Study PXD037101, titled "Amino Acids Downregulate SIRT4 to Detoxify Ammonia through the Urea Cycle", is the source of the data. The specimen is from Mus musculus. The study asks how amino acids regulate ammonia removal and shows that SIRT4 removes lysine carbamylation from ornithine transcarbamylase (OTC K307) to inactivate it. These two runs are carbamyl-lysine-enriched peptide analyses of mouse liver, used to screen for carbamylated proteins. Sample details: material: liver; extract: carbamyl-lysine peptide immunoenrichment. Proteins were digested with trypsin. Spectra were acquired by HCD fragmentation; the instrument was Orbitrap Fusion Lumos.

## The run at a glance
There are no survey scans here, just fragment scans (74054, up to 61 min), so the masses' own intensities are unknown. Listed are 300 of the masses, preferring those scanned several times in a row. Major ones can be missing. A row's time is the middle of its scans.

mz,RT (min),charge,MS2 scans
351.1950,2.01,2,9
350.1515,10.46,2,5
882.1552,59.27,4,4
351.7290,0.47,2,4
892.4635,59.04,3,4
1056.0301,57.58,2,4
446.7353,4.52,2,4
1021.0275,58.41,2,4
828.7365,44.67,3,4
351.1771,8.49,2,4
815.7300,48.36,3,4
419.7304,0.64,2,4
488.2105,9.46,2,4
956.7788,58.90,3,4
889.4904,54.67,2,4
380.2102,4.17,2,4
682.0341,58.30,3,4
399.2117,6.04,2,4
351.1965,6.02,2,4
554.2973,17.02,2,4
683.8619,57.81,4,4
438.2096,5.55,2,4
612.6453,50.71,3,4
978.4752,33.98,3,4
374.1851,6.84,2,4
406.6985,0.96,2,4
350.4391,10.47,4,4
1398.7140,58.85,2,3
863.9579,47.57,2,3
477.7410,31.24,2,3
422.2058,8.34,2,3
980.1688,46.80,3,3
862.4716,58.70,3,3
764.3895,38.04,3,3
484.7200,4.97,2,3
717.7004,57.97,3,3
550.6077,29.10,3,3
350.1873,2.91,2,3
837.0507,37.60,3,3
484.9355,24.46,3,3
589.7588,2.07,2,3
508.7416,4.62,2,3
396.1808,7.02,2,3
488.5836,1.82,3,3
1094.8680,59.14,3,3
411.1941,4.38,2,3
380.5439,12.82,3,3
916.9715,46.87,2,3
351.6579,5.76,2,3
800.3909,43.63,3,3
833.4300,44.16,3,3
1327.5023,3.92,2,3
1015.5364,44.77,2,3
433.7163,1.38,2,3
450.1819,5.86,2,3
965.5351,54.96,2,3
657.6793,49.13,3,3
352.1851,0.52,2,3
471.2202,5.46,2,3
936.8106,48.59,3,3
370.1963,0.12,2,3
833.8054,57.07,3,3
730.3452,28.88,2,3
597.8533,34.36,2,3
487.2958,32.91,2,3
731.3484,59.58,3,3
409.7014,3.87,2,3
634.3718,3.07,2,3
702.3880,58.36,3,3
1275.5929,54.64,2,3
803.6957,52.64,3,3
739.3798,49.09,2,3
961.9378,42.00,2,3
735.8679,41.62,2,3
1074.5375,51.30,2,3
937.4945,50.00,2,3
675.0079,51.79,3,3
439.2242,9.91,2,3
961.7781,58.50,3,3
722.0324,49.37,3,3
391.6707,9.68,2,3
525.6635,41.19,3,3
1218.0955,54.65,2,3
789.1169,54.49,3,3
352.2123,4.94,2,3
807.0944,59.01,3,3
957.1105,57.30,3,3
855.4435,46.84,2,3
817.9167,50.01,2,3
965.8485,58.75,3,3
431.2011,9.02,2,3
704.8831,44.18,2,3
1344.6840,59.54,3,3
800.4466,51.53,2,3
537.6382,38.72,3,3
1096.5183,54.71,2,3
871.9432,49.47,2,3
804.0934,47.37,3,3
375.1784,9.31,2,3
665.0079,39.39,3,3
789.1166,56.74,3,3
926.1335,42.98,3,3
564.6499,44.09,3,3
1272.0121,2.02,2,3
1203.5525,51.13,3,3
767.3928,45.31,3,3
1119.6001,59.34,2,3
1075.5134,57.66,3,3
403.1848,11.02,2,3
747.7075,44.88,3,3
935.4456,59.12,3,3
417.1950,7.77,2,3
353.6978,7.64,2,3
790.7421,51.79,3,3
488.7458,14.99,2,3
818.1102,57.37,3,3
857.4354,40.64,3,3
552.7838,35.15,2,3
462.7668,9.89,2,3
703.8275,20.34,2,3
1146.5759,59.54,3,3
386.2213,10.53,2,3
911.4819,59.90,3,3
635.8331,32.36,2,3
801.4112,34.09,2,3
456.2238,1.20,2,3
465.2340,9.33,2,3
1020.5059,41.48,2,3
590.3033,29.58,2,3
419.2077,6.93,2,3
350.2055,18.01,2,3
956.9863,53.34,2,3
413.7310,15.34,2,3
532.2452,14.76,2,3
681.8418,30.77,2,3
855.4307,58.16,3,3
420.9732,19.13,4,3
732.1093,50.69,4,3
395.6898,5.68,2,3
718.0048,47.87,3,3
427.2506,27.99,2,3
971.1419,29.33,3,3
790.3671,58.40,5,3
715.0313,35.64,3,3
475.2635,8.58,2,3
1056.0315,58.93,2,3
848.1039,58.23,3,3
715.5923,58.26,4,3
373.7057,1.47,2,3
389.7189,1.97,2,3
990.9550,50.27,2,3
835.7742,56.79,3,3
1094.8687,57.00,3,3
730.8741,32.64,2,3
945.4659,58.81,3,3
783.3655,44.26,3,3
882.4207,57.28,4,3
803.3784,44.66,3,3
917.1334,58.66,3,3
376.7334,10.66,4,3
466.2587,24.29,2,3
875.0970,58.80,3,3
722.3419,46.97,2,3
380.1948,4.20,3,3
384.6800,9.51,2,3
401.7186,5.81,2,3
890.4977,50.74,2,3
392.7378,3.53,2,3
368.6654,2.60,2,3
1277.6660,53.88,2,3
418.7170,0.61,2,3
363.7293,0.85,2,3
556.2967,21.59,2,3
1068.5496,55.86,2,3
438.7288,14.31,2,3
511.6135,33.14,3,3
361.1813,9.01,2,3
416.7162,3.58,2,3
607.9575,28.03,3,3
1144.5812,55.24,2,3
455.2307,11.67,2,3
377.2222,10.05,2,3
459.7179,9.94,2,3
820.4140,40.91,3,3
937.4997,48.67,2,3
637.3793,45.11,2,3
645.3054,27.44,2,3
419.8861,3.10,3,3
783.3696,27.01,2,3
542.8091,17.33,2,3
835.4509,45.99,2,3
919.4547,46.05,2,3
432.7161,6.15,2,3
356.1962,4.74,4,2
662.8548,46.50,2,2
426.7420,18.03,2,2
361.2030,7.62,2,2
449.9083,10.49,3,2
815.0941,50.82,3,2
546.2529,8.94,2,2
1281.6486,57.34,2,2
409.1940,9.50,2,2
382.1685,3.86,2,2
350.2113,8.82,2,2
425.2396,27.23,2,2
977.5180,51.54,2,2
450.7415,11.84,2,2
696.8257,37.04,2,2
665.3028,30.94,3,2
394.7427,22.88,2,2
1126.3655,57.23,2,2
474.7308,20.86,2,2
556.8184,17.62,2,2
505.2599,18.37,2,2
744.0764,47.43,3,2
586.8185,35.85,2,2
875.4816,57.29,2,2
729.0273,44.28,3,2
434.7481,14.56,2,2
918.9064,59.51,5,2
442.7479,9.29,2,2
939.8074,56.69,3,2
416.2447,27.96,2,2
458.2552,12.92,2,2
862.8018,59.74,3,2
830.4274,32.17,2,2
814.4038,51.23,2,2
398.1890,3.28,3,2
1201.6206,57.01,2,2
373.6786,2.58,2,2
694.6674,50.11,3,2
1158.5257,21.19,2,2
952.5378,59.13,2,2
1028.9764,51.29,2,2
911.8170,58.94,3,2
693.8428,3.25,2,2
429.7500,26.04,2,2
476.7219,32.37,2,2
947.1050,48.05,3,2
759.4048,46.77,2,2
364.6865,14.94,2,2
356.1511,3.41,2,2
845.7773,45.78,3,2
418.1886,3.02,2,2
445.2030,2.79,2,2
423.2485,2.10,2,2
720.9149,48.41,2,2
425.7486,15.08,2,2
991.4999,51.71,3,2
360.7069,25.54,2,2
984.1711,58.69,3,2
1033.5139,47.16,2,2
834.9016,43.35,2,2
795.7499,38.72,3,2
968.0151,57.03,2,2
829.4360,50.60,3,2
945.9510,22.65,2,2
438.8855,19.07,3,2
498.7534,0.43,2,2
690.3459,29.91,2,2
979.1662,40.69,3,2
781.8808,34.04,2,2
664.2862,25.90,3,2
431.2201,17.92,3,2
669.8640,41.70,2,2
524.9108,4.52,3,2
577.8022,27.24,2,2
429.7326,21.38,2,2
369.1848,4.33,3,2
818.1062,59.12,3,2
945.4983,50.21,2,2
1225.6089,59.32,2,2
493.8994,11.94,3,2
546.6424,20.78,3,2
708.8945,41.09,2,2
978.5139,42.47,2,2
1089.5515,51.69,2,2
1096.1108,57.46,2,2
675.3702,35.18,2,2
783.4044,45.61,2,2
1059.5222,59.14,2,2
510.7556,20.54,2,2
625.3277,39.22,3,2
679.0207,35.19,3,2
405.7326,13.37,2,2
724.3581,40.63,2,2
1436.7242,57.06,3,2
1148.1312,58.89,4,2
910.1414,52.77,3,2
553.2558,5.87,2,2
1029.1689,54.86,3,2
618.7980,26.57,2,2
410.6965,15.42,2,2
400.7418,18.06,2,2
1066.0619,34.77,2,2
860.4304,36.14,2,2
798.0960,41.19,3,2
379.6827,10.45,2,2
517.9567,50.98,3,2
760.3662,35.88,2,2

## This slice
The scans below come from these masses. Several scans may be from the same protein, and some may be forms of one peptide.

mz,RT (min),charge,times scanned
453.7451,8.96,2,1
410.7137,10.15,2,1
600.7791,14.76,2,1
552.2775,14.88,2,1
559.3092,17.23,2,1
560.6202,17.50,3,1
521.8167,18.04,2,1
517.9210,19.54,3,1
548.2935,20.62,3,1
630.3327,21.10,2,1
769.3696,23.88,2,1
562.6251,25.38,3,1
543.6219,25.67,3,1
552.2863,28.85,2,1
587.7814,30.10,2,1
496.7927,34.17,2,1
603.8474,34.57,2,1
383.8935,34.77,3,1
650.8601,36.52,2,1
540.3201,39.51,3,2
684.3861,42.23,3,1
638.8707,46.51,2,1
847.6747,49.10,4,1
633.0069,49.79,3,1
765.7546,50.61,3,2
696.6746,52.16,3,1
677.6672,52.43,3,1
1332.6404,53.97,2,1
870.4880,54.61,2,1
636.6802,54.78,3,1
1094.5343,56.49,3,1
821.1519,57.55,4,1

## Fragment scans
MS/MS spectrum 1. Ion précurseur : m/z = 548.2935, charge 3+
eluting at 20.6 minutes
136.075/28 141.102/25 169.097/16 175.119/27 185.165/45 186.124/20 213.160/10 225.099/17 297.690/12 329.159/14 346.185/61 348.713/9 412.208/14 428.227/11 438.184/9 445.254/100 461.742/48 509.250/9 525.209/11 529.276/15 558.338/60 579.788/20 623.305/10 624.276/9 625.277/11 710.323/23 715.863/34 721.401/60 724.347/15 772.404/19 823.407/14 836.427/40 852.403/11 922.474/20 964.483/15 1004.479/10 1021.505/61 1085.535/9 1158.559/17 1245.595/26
Match: VLK(+57.02)SHGQDYLVGNR (confidence 0.90)
Annotation: 175.119 = y1, 346.185 = y3, 445.254 = y4, 558.338 = y5, 721.401 = y6, 836.427 = y7, 964.483 = y8, 1021.505 = y9, 1158.559 = y10, 579.788 = y10++, 1245.595 = y11, 623.305 = y11++, 715.863 = y12++, 772.404 = y13++, 213.160 = b2, 922.474 = b8, 461.742 = b8++, 1085.535 = b9, 329.159 = y3-NH3, 428.227 = y4-NH3, 1004.479 = y9-NH3, 185.165 = a2, 225.099 = SH internal, 136.075 = immonium Y

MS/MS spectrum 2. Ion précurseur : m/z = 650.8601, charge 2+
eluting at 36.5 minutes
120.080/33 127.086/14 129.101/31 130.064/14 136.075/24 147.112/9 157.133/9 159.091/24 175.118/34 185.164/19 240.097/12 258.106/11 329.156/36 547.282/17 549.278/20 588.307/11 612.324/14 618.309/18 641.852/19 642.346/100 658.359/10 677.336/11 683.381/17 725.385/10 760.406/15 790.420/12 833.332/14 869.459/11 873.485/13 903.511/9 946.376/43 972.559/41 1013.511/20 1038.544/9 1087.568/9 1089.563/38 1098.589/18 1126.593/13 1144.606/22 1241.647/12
Match: RGDVLAAWSGIR (confidence 0.99)
Annotation: 175.118 = y1, 760.406 = y7, 873.485 = y8, 972.559 = y9, 1144.606 = y11, 329.156 = b3, 683.381 = b7, 869.459 = b8, 1013.511 = b10, 1126.593 = b11, 641.852 = p-H2O++, 642.346 = p-NH3++, 159.091 = immonium W

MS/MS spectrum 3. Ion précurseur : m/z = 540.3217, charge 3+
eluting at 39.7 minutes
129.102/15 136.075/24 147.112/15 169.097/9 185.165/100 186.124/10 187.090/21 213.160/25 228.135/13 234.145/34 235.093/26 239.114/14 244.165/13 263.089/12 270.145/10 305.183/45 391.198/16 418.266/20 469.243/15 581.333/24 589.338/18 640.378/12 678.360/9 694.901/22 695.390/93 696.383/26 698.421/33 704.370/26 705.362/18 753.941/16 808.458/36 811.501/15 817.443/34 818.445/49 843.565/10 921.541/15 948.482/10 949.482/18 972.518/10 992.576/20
Match: LVQTK(+57.02)AILNYIASK (confidence 0.70)
Annotation: 147.112 = y1, 234.145 = y2, 305.183 = y3, 418.266 = y4, 581.333 = y5, 808.458 = y7, 921.541 = y8, 992.576 = y9, 213.160 = b2, 698.421 = b6, 811.501 = b7, 129.102 = y1-H2O, 694.901 = y12-H2O++, 695.390 = y12-NH3++, 185.165 = a2, 228.135 = VQ internal, 391.198 = LNY internal, 136.075 = immonium Y

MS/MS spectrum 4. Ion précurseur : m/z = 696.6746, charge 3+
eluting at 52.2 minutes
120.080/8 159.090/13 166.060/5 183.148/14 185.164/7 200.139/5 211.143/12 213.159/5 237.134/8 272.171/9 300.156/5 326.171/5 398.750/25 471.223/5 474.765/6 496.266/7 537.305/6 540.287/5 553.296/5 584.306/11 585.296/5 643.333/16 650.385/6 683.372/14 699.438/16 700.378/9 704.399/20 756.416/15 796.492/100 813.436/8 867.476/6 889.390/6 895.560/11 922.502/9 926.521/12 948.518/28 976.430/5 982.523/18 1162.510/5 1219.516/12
Match: FH(+57.02)DFLGDSWGILFSHPR (confidence 0.45); or (+57.02)-FHDFLGDSWGILFSHPR (confidence 0.20)
Localization is not certain.
Annotation for the first candidate: 272.171 = y2, 496.266 = y4, 643.333 = y5, 756.416 = y6, 926.521 = y8, 889.390 = b7, 976.430 = b8, 1162.510 = b9, 1219.516 = b10, 120.080 = immonium F, 159.090 = immonium W

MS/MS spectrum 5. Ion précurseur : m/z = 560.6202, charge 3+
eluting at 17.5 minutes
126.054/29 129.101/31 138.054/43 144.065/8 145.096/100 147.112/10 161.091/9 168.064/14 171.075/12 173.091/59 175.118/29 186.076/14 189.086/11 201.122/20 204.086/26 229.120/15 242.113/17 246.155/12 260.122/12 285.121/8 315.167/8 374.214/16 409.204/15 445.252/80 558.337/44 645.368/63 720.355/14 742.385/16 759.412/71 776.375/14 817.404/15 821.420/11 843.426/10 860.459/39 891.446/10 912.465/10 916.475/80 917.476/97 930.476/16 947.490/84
Match: KPFDDAK(+57.02)C(+57.02)VESAKK (confidence 0.35)
Annotation: 147.112 = y1, 821.420 = y7, 776.375 = y13++, 129.101 = y1-H2O

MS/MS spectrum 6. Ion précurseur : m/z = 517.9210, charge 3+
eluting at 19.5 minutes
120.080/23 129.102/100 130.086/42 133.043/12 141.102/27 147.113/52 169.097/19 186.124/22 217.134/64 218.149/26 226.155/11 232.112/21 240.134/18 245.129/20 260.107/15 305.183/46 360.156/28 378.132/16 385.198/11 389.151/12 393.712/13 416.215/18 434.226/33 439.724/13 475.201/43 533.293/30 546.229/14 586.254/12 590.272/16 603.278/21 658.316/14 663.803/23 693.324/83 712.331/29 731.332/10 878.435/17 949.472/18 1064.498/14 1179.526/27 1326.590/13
Match: KPFDDAK(+57.02)C(+57.02)VESAK (confidence 0.90)
Annotation: 147.113 = y1, 218.149 = y2, 305.183 = y3, 434.226 = y4, 533.293 = y5, 693.324 = y6, 878.435 = y7, 439.724 = y7++, 949.472 = y8, 1064.498 = y9, 1179.526 = y10, 590.272 = y10++, 1326.590 = y11, 663.803 = y11++, 712.331 = y12++, 226.155 = b2, 603.278 = b5, 129.102 = y1-H2O, 130.086 = y1-NH3, 416.215 = y4-H2O, 586.254 = b5-NH3, 217.134 = PF-CO internal, 232.112 = C(+57.02)V-CO internal, 245.129 = PF internal, 260.107 = C(+57.02)V internal, 360.156 = PFD internal, 378.132 = FDD internal, 389.151 = C(+57.02)VE internal, 731.332 = PFDDAK(+57.02) internal, 120.080 = immonium F, 133.043 = immonium C(cam)

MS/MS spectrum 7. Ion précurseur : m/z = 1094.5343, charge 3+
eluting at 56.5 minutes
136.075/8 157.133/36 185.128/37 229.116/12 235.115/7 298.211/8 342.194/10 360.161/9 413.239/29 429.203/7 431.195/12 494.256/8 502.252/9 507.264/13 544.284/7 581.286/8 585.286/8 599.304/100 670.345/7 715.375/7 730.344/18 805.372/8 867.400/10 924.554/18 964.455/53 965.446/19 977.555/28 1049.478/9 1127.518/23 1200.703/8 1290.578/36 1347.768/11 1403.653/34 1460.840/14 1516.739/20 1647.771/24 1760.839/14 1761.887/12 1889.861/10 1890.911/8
Match: AIIDMYTEGVADLEIMILYYPHMPPEEK (confidence 0.99)
Annotation: 502.252 = y4, 599.304 = y5, 730.344 = y6, 867.400 = y7, 964.455 = y8, 1127.518 = y9, 1290.578 = y10, 1403.653 = y11, 1516.739 = y12, 1647.771 = y13, 185.128 = b2, 298.211 = b3, 413.239 = b4, 544.284 = b5, 581.286 = y5-H2O, 157.133 = a2, 229.116 = ID internal, 136.075 = immonium Y

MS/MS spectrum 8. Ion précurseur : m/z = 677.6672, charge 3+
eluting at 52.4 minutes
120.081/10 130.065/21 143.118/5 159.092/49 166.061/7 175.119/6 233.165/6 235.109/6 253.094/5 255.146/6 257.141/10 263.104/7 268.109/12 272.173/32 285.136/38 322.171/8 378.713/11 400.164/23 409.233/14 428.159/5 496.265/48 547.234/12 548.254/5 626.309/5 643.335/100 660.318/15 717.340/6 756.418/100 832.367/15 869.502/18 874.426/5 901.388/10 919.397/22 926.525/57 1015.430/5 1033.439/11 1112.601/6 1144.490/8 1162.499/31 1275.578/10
Match: FHDFLGDSWGILFSHPR (confidence 0.99)
Annotation: 175.119 = y1, 272.173 = y2, 409.233 = y3, 496.265 = y4, 643.335 = y5, 322.171 = y5++, 756.418 = y6, 378.713 = y6++, 869.502 = y7, 926.525 = y8, 1112.601 = y9, 285.136 = b2, 400.164 = b3, 547.234 = b4, 660.318 = b5, 717.340 = b6, 832.367 = b7, 919.397 = b8, 1162.499 = b10, 1275.578 = b11, 255.146 = y2-NH3, 626.309 = y5-NH3, 901.388 = b8-H2O, 1144.490 = b10-H2O, 257.141 = a2, 235.109 = FS internal, 253.094 = HD internal, 263.104 = DF internal, 120.081 = immonium F, 159.092 = immonium W

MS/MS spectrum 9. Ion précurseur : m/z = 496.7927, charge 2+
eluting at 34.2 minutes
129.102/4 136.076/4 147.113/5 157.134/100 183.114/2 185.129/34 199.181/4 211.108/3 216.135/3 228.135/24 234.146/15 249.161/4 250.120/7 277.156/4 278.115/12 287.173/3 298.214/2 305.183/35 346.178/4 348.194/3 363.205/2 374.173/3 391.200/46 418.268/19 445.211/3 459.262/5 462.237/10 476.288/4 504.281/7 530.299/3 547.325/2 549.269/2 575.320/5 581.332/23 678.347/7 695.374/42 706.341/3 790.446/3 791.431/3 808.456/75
Match: AILNYIASK (confidence 0.99)
Annotation: 147.113 = y1, 234.146 = y2, 305.183 = y3, 418.268 = y4, 581.332 = y5, 695.374 = y6, 348.194 = y6++, 808.456 = y7, 185.129 = b2, 298.214 = b3, 575.320 = b5, 129.102 = y1-H2O, 216.135 = y2-H2O, 287.173 = y3-H2O, 678.347 = y6-NH3, 790.446 = y7-H2O, 791.431 = y7-NH3, 157.134 = a2, 547.325 = a5, 228.135 = LN internal, 249.161 = YI-CO internal, 250.120 = NY-CO internal, 277.156 = YI internal, 278.115 = NY internal, 391.200 = LNY internal, 462.237 = NYIA internal, 504.281 = ILNY internal, 136.076 = immonium Y

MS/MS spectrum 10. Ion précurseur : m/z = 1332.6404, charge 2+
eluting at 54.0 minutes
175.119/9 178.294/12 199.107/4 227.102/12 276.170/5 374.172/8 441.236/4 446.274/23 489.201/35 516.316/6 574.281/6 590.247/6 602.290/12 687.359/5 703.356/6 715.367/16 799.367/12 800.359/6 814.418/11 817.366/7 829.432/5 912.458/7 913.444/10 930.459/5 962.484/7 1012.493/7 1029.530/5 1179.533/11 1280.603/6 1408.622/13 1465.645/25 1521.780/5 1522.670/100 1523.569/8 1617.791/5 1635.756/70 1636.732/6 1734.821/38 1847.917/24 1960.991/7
Match: NTPEFDILVIGGGATGC(+57.02)GC(+57.02)ALDAVTR (confidence 0.90)
Annotation: 175.119 = y1, 276.170 = y2, 446.274 = y4, 962.484 = y9, 1179.533 = y11, 1408.622 = y14, 1465.645 = y15, 1522.670 = y16, 1635.756 = y17, 1734.821 = y18, 1847.917 = y19, 1960.991 = y20, 817.366 = b7, 930.459 = b8, 1029.530 = b9, 799.367 = b7-H2O, 800.359 = b7-NH3, 912.458 = b8-H2O, 913.444 = b8-NH3, 1012.493 = b9-NH3, 199.107 = TP internal, 227.102 = PE internal, 374.172 = PEF internal, 489.201 = PEFD internal, 715.367 = PEFDIL internal

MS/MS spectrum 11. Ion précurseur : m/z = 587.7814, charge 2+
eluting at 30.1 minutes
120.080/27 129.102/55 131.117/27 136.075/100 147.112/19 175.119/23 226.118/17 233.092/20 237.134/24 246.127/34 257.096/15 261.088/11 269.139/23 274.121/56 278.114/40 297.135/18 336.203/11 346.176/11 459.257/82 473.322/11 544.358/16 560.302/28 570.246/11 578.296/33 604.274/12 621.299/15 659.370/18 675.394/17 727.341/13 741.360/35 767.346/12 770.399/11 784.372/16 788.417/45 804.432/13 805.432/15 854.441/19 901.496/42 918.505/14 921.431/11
Match: YNLYGK(+43.01)DMK (confidence 0.90)
Annotation: 147.112 = y1, 621.299 = y5, 784.372 = y6, 278.114 = b2, 129.102 = y1-H2O, 604.274 = y5-NH3, 767.346 = y6-NH3, 261.088 = b2-NH3, 136.075 = immonium Y

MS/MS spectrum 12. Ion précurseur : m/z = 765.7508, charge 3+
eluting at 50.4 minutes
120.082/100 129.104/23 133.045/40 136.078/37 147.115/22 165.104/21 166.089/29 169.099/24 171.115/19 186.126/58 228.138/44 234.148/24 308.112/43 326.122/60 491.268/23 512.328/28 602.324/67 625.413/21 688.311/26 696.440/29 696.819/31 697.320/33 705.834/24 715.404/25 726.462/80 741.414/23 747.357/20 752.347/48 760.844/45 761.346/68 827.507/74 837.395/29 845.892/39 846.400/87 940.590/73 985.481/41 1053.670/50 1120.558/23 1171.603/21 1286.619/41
Match: NVK(+57.02)LIALSIDSVEDHLAWSK (confidence 0.35)
Annotation: 147.115 = y1, 234.148 = y2, 491.268 = y4, 741.414 = y6, 985.481 = y8, 1286.619 = y11, 512.328 = b4, 625.413 = b5, 129.104 = y1-H2O, 186.126 = a2

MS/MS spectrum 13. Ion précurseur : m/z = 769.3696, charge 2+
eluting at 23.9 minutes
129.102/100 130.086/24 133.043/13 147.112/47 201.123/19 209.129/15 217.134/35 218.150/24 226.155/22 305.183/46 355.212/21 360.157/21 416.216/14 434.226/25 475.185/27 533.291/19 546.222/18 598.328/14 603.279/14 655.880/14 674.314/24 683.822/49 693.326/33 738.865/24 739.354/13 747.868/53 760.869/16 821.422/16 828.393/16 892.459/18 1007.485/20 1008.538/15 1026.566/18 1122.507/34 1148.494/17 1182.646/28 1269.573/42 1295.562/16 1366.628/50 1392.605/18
Match: no reliable match

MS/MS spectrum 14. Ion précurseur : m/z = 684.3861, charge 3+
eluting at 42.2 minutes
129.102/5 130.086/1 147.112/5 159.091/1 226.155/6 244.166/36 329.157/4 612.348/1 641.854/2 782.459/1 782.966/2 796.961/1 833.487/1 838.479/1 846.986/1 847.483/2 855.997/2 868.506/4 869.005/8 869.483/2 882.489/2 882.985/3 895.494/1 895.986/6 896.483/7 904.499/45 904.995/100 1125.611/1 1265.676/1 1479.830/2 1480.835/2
Match: RGDVLAAWSGIRPLVTDPK (confidence 0.90)
Annotation: 147.112 = y1, 244.166 = y2, 329.157 = b3, 612.348 = b6, 641.854 = b12++, 846.986 = b16++, 904.499 = b17++, 129.102 = y1-H2O, 130.086 = y1-NH3, 226.155 = y2-H2O, 1265.676 = b12-NH3, 838.479 = b16-NH3++, 895.494 = b17-H2O++, 895.986 = b17-NH3++, 159.091 = immonium W, 847.483 = b16++ 13C, 896.483 = b17-NH3++ 13C

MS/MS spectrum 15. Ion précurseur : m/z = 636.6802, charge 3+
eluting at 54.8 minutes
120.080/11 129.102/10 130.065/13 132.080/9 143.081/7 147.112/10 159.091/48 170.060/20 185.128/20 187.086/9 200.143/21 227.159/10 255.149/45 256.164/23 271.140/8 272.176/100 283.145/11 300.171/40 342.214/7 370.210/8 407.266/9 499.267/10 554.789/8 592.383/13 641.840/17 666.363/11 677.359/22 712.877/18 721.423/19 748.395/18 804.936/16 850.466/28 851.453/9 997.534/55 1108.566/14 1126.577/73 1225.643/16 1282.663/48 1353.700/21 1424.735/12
Match: WLLAAAGVEFEEK(+57.02)FLK (confidence 0.90)
Annotation: 147.112 = y1, 407.266 = y3, 592.383 = y4, 721.423 = y5, 850.466 = y6, 997.534 = y7, 499.267 = y7++, 1126.577 = y8, 1225.643 = y9, 1282.663 = y10, 641.840 = y10++, 1353.700 = y11, 677.359 = y11++, 1424.735 = y12, 712.877 = y12++, 748.395 = y13++, 804.936 = y14++, 300.171 = b2, 129.102 = y1-H2O, 1108.566 = y8-H2O, 554.789 = y8-H2O++, 272.176 = a2, 143.081 = AA internal, 185.128 = LA internal, 256.164 = LAA internal, 271.140 = AAAG internal, 120.080 = immonium F, 159.091 = immonium W

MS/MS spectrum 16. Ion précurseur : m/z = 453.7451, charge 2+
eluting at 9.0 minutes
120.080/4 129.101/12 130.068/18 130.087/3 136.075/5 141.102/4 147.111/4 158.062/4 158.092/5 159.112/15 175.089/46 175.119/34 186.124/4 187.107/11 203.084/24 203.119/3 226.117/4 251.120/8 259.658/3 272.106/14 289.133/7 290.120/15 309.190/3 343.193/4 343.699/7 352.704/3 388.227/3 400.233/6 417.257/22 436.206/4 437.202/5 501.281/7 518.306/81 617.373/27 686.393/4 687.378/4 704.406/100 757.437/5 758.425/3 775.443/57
Match: MASVTGK(+57.02)R (confidence 0.75)
Annotation: 175.119 = y1, 417.257 = y3, 518.306 = y4, 259.658 = y4++, 617.373 = y5, 309.190 = y5++, 704.406 = y6, 352.704 = y6++, 775.443 = y7, 388.227 = y7++, 203.084 = b2, 290.120 = b3, 158.092 = y1-NH3, 400.233 = y3-NH3, 501.281 = y4-NH3, 686.393 = y6-H2O, 687.378 = y6-NH3, 343.699 = y6-H2O++, 757.437 = y7-H2O, 272.106 = b3-H2O, 175.089 = a2, 159.112 = SV-CO internal, 187.107 = SV internal

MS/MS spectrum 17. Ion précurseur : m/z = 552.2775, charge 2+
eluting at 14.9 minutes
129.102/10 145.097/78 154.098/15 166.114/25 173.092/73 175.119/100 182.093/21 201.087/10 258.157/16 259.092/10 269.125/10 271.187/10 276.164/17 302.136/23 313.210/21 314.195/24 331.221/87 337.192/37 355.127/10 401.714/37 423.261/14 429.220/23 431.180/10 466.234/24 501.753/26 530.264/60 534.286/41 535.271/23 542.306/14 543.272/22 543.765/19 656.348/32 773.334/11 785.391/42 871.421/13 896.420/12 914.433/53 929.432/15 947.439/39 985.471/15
Match: TAEENLDRR (confidence 0.99)
Annotation: 175.119 = y1, 331.221 = y2, 337.192 = y5++, 401.714 = y6++, 466.234 = y7++, 501.753 = y8++, 173.092 = b2, 302.136 = b3, 431.180 = b4, 773.334 = b7, 929.432 = b8, 313.210 = y2-H2O, 314.195 = y2-NH3, 429.220 = y3-NH3, 542.306 = y4-NH3, 656.348 = y5-NH3, 785.391 = y6-NH3, 914.433 = y7-NH3, 985.471 = y8-NH3, 145.097 = a2, 543.272 = p-H2O++, 543.765 = p-NH3++, 201.087 = AE internal, 259.092 = EE internal

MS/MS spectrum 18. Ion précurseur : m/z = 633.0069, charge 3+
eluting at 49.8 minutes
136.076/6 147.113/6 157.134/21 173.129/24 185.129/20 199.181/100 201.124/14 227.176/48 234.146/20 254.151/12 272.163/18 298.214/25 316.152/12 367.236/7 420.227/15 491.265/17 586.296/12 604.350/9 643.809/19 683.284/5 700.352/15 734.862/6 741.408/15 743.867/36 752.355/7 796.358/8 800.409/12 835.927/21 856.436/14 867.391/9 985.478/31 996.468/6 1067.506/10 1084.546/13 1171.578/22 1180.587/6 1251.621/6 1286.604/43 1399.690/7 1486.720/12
Match: LIALSIDSVEDHLAWSK (confidence 0.99)
Annotation: 147.113 = y1, 234.146 = y2, 420.227 = y3, 491.265 = y4, 604.350 = y5, 741.408 = y6, 856.436 = y7, 985.478 = y8, 1084.546 = y9, 1171.578 = y10, 586.296 = y10++, 1286.604 = y11, 643.809 = y11++, 1399.690 = y12, 700.352 = y12++, 1486.720 = y13, 743.867 = y13++, 800.409 = y14++, 835.927 = y15++, 227.176 = b2, 298.214 = b3, 734.862 = y13-H2O++, 199.181 = a2, 157.134 = IA-CO internal, 173.129 = LS-CO internal, 185.129 = IA internal, 201.124 = LS internal, 254.151 = ALS-H2O internal, 272.163 = ALS internal, 316.152 = SID internal

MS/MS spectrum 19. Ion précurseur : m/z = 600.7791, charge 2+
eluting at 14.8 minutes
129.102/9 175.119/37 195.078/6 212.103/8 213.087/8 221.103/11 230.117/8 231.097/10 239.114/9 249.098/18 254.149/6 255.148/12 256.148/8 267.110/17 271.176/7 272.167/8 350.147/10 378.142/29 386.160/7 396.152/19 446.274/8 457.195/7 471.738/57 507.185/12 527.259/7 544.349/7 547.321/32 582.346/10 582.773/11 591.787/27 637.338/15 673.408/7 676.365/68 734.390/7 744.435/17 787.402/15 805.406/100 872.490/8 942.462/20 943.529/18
Match: EEHEETSAIR (confidence 0.99)
Annotation: 175.119 = y1, 446.274 = y4, 547.321 = y5, 676.365 = y6, 805.406 = y7, 942.462 = y8, 471.738 = y8++, 396.152 = b3, 378.142 = b6++, 271.176 = y2-NH3, 787.402 = y7-H2O, 527.259 = y9-H2O++, 507.185 = b4-H2O, 231.097 = a2, 239.114 = EH-CO internal, 249.098 = EH-H2O internal, 267.110 = EH internal

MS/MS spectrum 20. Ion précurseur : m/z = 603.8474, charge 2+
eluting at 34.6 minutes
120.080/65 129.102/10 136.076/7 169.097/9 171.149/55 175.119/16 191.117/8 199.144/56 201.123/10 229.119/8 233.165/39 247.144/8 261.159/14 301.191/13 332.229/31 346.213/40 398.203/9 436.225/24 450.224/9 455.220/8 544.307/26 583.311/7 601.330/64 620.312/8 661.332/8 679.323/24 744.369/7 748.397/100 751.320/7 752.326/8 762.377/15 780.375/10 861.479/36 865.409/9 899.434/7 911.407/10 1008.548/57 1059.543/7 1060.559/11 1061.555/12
Match: VVFIFGPDK(+57.02)K (confidence 0.75)
Annotation: 332.229 = y2, 544.307 = y4, 601.330 = y5, 748.397 = y6, 861.479 = y7, 1008.548 = y8, 199.144 = b2, 346.213 = b3, 129.102 = y1-H2O, 171.149 = a2, 233.165 = FI-CO internal, 247.144 = VF internal, 261.159 = FI internal, 398.203 = PDK(+57.02) internal, 120.080 = immonium F

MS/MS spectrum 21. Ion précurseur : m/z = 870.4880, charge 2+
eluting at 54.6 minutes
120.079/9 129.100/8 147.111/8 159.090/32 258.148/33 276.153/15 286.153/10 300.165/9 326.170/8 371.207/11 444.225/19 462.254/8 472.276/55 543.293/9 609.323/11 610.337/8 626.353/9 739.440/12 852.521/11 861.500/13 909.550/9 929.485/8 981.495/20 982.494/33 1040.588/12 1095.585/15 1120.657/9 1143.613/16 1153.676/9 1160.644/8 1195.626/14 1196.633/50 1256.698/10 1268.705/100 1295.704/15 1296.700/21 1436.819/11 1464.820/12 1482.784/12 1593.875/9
Match: GRDLAILLGMLDPVEK (confidence 0.99)
Annotation: 147.111 = y1, 276.153 = y2, 472.276 = y4, 626.353 = b6, 739.440 = b7, 852.521 = b8, 909.550 = b9, 1040.588 = b10, 1153.676 = b11, 1268.705 = b12, 1464.820 = b14, 1593.875 = b15, 129.100 = y1-H2O, 258.148 = y2-H2O, 609.323 = b6-NH3, 1436.819 = a14, 861.500 = p-H2O++, 326.170 = LDP internal

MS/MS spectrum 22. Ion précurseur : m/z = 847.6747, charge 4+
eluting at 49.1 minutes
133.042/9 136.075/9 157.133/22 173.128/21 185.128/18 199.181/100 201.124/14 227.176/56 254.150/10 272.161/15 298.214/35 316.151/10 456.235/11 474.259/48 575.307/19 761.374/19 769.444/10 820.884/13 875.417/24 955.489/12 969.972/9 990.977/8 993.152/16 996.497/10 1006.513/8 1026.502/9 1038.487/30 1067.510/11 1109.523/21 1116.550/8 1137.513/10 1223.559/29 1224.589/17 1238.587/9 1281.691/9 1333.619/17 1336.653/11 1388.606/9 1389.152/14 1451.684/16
Match: LIALSIDSVEDHLAWSK(+58.01)DINAYNGETPTEK (confidence 0.35)
Annotation: 474.259 = y4, 575.307 = y5, 761.374 = y7, 875.417 = y8, 1038.487 = y9, 1109.523 = y10, 1223.559 = y11, 1336.653 = y12, 1451.684 = y13, 1116.550 = y19++, 1238.587 = y21++, 1389.152 = y24++, 993.152 = y26+++, 227.176 = b2, 298.214 = b3, 1026.502 = b18++, 199.181 = a2, 157.133 = IA-CO internal, 173.128 = LS-CO internal, 185.128 = IA internal, 201.124 = LS internal, 254.150 = ALS-H2O internal, 272.161 = ALS internal, 316.151 = SID internal, 136.075 = immonium Y

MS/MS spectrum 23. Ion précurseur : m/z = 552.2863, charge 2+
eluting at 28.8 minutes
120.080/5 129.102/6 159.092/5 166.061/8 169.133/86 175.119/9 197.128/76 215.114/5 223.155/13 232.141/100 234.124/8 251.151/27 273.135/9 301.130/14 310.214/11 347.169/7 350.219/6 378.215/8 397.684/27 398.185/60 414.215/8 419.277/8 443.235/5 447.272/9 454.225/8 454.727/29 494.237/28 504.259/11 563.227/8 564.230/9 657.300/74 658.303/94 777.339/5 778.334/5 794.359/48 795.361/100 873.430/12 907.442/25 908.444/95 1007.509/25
Match: PVLHYFDGR (confidence 0.99)
Annotation: 175.119 = y1, 232.141 = y2, 347.169 = y3, 494.237 = y4, 657.300 = y5, 794.359 = y6, 397.684 = y6++, 907.442 = y7, 454.225 = y7++, 197.128 = b2, 310.214 = b3, 447.272 = b4, 215.114 = y2-NH3, 777.339 = y6-NH3, 169.133 = a2, 419.277 = a4, 223.155 = LH-CO internal, 251.151 = LH internal, 273.135 = HY-CO internal, 301.130 = HY internal, 350.219 = VLH internal, 414.215 = LHY internal, 563.227 = HYFD internal, 120.080 = immonium F

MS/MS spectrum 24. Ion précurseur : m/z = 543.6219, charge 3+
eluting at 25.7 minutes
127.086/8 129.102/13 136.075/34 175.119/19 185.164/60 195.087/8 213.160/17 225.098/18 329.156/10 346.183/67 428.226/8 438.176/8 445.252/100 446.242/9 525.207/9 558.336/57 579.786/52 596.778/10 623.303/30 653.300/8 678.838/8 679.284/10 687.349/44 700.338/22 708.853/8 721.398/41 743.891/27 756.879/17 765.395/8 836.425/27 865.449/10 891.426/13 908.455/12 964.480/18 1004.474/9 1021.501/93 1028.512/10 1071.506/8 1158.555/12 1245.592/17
Compared with scan 1, the neutral mass is about 14.01 Da lighter. Shared peaks include that scan's y6, y7, y8, y9, y10, y10++, y11 and y11++. Moved by the same mass, divided by the ion's charge: scan 1's b8 to 908.455, b9 to 1071.506, y12++ to 708.853, y13++ to 765.395.
Match: VLK(+43.01)SHGQDYLVGNR (confidence 0.90)
Annotation: 175.119 = y1, 346.183 = y3, 445.252 = y4, 558.336 = y5, 721.398 = y6, 836.425 = y7, 964.480 = y8, 1021.501 = y9, 1158.555 = y10, 579.786 = y10++, 1245.592 = y11, 623.303 = y11++, 708.853 = y12++, 765.395 = y13++, 213.160 = b2, 908.455 = b8, 1071.506 = b9, 329.156 = y3-NH3, 428.226 = y4-NH3, 1004.474 = y9-NH3, 700.338 = y12-NH3++, 756.879 = y13-NH3++, 891.426 = b8-NH3, 185.164 = a2, 195.087 = HG internal, 225.098 = SH internal, 438.176 = HGQD internal, 136.075 = immonium Y

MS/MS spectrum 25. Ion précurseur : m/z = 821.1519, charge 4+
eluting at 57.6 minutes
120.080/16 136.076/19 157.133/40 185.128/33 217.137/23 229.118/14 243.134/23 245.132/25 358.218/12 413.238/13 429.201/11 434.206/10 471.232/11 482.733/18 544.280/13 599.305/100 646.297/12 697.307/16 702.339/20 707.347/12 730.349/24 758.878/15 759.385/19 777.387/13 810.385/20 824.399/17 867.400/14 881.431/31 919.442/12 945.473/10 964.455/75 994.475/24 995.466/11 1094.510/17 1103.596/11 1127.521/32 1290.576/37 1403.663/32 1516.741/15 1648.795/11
The same neutral mass as scan 7, in a different charge state. Shared peaks include scan 7's y5, y6, y7, y8, y9, y10, y11 and y12.
Match: AIIDMYTEGVADLEIMILYYPHMPPEEK (confidence 0.99)
Annotation: 599.305 = y5, 730.349 = y6, 867.400 = y7, 434.206 = y7++, 964.455 = y8, 482.733 = y8++, 1127.521 = y9, 1290.576 = y10, 1403.663 = y11, 702.339 = y11++, 1516.741 = y12, 758.878 = y12++, 824.399 = y13++, 945.473 = y15++, 995.466 = y25+++, 185.128 = b2, 413.238 = b4, 544.280 = b5, 707.347 = b6, 157.133 = a2, 217.137 = IM-CO internal, 229.118 = ID internal, 243.134 = LE internal, 245.132 = IM internal, 358.218 = IMI internal, 429.201 = ADLE internal, 136.076 = immonium Y, 759.385 = y12++ 13C

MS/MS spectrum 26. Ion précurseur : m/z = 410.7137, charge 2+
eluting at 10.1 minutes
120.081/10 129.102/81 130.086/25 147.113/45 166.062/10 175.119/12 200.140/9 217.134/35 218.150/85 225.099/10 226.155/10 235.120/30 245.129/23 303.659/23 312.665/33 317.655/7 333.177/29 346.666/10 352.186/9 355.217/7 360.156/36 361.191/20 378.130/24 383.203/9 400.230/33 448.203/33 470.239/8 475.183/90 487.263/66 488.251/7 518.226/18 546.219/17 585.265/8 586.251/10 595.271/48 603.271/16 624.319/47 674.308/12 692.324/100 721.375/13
Relative to scan 6, the neutral mass is about 731.33 Da lighter. Recurring here: that scan's b2, b5, y1 and y2. Shifted by that mass, divided by the ion's charge: that scan's y9 to 333.177 (y3 here), y10 to 448.203 (y4 here), y11 to 595.271 (y5 here), y12++ to 346.666 (y6++ here).
Match: KPFDDAK (confidence 0.99)
Annotation: 147.113 = y1, 218.150 = y2, 333.177 = y3, 448.203 = y4, 595.271 = y5, 692.324 = y6, 346.666 = y6++, 226.155 = b2, 488.251 = b4, 603.271 = b5, 674.308 = b6, 129.102 = y1-H2O, 130.086 = y1-NH3, 200.140 = y2-H2O, 355.217 = b3-H2O, 470.239 = b4-H2O, 585.265 = b5-H2O, 586.251 = b5-NH3, 217.134 = PF-CO internal, 245.129 = PF internal, 360.156 = PFD internal, 378.130 = FDD internal, 475.183 = PFDD internal, 546.219 = PFDDA internal, 120.081 = immonium F

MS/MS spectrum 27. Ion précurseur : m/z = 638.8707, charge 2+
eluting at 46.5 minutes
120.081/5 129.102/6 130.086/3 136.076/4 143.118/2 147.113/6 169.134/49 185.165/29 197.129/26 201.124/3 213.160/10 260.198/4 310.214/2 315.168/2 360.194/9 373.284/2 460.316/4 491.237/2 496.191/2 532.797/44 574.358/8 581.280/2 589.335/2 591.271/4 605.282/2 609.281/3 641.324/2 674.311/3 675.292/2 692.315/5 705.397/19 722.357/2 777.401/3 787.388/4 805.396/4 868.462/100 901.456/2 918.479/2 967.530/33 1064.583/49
Match: VLPVYMNSLLK (confidence 0.99)
Annotation: 147.113 = y1, 260.198 = y2, 373.284 = y3, 460.316 = y4, 574.358 = y5, 705.397 = y6, 868.462 = y7, 967.530 = y8, 1064.583 = y9, 532.797 = y9++, 589.335 = y10++, 213.160 = b2, 310.214 = b3, 129.102 = y1-H2O, 130.086 = y1-NH3, 185.165 = a2, 169.134 = PV-CO internal, 197.129 = PV internal, 201.124 = SL internal, 315.168 = NSL internal, 360.194 = PVY internal, 491.237 = PVYM internal, 496.191 = YMNS internal, 136.076 = immonium Y

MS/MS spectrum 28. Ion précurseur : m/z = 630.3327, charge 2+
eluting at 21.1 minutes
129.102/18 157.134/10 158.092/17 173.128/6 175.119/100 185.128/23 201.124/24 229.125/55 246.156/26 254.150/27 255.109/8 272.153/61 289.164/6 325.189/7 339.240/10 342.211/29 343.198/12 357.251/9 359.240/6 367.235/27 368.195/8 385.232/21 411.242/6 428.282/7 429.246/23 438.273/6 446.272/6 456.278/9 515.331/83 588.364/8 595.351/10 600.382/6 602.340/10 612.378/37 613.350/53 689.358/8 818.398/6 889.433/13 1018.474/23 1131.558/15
Match: KLEAELQSDAR (confidence 0.99)
Annotation: 175.119 = y1, 246.156 = y2, 689.358 = y6, 818.398 = y7, 889.433 = y8, 1018.474 = y9, 1131.558 = y10, 158.092 = y1-NH3, 229.125 = y2-NH3

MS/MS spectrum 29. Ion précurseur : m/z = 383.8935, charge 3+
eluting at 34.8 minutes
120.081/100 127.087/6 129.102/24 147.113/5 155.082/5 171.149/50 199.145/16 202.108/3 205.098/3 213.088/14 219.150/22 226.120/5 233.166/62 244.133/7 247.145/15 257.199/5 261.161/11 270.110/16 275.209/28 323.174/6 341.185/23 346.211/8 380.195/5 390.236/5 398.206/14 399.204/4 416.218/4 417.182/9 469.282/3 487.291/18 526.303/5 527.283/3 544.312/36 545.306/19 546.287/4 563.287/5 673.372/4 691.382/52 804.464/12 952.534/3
Match: VVFIFGPDKK (confidence 0.99)
Annotation: 147.113 = y1, 275.209 = y2, 390.236 = y3, 487.291 = y4, 544.312 = y5, 691.382 = y6, 804.464 = y7, 199.145 = b2, 346.211 = b3, 129.102 = y1-H2O, 257.199 = y2-H2O, 469.282 = y4-H2O, 526.303 = y5-H2O, 527.283 = y5-NH3, 673.372 = y6-H2O, 171.149 = a2, 127.087 = GP-CO internal, 155.082 = GP internal, 205.098 = FG internal, 213.088 = PD internal, 219.150 = VF-CO internal, 233.166 = FI-CO internal, 247.145 = VF internal, 261.161 = FI internal, 270.110 = GPD internal, 341.185 = PDK internal, 398.206 = GPDK internal, 120.081 = immonium F

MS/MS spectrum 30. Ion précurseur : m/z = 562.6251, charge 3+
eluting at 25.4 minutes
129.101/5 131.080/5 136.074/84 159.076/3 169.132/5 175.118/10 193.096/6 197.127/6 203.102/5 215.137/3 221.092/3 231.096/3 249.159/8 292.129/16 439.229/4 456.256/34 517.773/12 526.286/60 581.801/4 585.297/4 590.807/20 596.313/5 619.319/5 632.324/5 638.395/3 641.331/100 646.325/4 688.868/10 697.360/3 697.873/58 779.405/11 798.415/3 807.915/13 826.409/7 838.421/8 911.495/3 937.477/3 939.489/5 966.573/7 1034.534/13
Match: AGYLTEPVNREPPSR (confidence 0.99)
Annotation: 175.118 = y1, 456.256 = y4, 585.297 = y5, 526.286 = y9++, 590.807 = y10++, 641.331 = y11++, 697.873 = y12++, 779.405 = y13++, 807.915 = y14++, 292.129 = b3, 439.229 = y4-NH3, 838.421 = y7-NH3, 937.477 = y8-NH3, 1034.534 = y9-NH3, 517.773 = y9-NH3++, 581.801 = y10-H2O++, 632.324 = y11-H2O++, 688.868 = y12-H2O++, 169.132 = PV-CO internal, 193.096 = GY-CO internal, 197.127 = PV internal, 203.102 = TE-CO internal, 215.137 = LT internal, 221.092 = GY internal, 231.096 = TE internal, 596.313 = PVNRE internal, 136.074 = immonium Y

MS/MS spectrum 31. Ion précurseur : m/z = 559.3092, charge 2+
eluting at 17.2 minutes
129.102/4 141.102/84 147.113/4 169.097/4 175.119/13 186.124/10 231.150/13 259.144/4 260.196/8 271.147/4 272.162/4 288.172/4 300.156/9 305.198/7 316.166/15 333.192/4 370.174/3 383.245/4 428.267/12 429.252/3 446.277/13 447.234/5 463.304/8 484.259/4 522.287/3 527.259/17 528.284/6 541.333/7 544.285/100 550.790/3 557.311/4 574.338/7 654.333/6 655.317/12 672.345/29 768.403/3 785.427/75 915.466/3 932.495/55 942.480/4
Match: K(+57.02)FLQPGSQR (confidence 0.55); or (+57.02)-KFLQPGSQR (confidence 0.35)
Localization is not certain.
Annotation for the first candidate: 175.119 = y1, 447.234 = y4, 544.285 = y5, 672.345 = y6, 785.427 = y7, 932.495 = y8, 333.192 = b2, 446.277 = b3, 574.338 = b4, 527.259 = y5-NH3, 654.333 = y6-H2O, 655.317 = y6-NH3, 768.403 = y7-NH3, 915.466 = y8-NH3, 316.166 = b2-NH3, 428.267 = b3-H2O, 429.252 = b3-NH3, 557.311 = b4-NH3, 305.198 = a2, 550.790 = p-NH3++, 370.174 = QPGS internal

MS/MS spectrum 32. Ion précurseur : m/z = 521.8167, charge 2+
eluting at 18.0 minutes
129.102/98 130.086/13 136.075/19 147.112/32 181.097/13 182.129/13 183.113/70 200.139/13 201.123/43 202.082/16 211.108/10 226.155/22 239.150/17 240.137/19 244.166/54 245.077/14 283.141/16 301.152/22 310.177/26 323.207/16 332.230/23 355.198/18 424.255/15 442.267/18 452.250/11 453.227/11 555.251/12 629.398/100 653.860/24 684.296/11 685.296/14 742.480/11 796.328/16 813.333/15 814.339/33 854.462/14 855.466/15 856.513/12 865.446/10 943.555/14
Match: VSNLPTVK(+57.02)K (confidence 0.90)
Annotation: 147.112 = y1, 332.230 = y2, 629.398 = y5, 742.480 = y6, 856.513 = y7, 943.555 = y8, 301.152 = b3, 129.102 = y1-H2O, 130.086 = y1-NH3, 283.141 = b3-H2O

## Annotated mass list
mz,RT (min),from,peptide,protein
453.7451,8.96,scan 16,MASVTGK(+57.02)R (uncertain),"Gpd2, if the peptide is right"
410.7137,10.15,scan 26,KPFDDAK,Gsta3
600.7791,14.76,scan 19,EEHEETSAIR,Sec24d
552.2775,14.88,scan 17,TAEENLDRR,Gpd2
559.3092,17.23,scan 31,K(+57.02)FLQPGSQR (site uncertain),Gsta3 (or a close relative)
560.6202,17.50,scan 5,KPFDDAK(+57.02)C(+57.02)VESAKK (only a guess),"Gsta3, if the peptide is right"
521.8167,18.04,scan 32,VSNLPTVK(+57.02)K,Gsta3
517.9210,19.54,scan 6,KPFDDAK(+57.02)C(+57.02)VESAK,Gsta3
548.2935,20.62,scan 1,VLK(+57.02)SHGQDYLVGNR,Gsta3 (or a close relative)
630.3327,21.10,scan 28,KLEAELQSDAR,Nmi
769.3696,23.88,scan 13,unassigned,-
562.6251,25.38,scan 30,AGYLTEPVNREPPSR,Gpd2
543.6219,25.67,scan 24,VLK(+43.01)SHGQDYLVGNR,Gsta3 (or a close relative)
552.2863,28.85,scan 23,PVLHYFDGR,Gsta3
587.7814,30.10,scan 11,YNLYGK(+43.01)DMK,Gsta3
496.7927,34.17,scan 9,AILNYIASK,Gsta3
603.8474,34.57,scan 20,VVFIFGPDK(+57.02)K (uncertain),"Prdx6, if the peptide is right"
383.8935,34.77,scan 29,VVFIFGPDKK,Prdx6
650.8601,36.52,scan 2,RGDVLAAWSGIR,Gpd2
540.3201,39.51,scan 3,LVQTK(+57.02)AILNYIASK (uncertain),"Gsta3, if the peptide is right"
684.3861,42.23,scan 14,RGDVLAAWSGIRPLVTDPK,Gpd2
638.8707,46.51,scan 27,VLPVYMNSLLK,Sec24d
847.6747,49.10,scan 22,LIALSIDSVEDHLAWSK(+58.01)DINAYNGETPTEK (only a guess),"Prdx6, if the peptide is right"
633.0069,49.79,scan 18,LIALSIDSVEDHLAWSK,Prdx6
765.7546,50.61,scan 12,NVK(+57.02)LIALSIDSVEDHLAWSK (only a guess),"Prdx6, if the peptide is right"
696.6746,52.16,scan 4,FH(+57.02)DFLGDSWGILFSHPR (only a guess),"Prdx6, if the peptide is right"
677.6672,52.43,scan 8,FHDFLGDSWGILFSHPR,Prdx6
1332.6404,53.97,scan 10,NTPEFDILVIGGGATGC(+57.02)GC(+57.02)ALDAVTR,Gpd2
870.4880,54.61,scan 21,GRDLAILLGMLDPVEK,Prdx6
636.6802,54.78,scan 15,WLLAAAGVEFEEK(+57.02)FLK,Gsta3
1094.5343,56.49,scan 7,AIIDMYTEGVADLEIMILYYPHMPPEEK,Gsta3
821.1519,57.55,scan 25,AIIDMYTEGVADLEIMILYYPHMPPEEK,Gsta3

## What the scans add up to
- Scans 1, 6, 7, 9, 11, 15, 23, 24, 25, 26, 31 and 32: 10 peptides of Glutathione S-transferase A3 (Gsta3, P30115). These scans cover residues 5-13, 21-36, 70-87, 90-117, 139-152 and 188-217 of its 221 residues. 2 of the peptides could also come from a close relative. Scans 3 and 5 may belong here too.
- Scans 2, 10, 14, 17 and 30: 5 peptides of Glycerol-3-phosphate dehydrogenase, mitochondrial (Gpd2, Q64521). These scans cover residues 43-57, 66-91, 391-409 and 707-715 of its 727 residues. Scan 16 may belong here too.
- Scans 8, 18, 21 and 29: 4 peptides of Peroxiredoxin-6 (Prdx6, O08709). These scans cover residues 25-41, 68-84, 107-122 and 133-142 of its 224 residues. Scans 4, 12, 20 and 22 may belong here too.
- Scans 19 and 27: 2 peptides of SEC24 homolog D, COPII coat complex component (Sec24d, Q6NXL1). These scans cover residues 475-484 and 841-851 of its 1032 residues.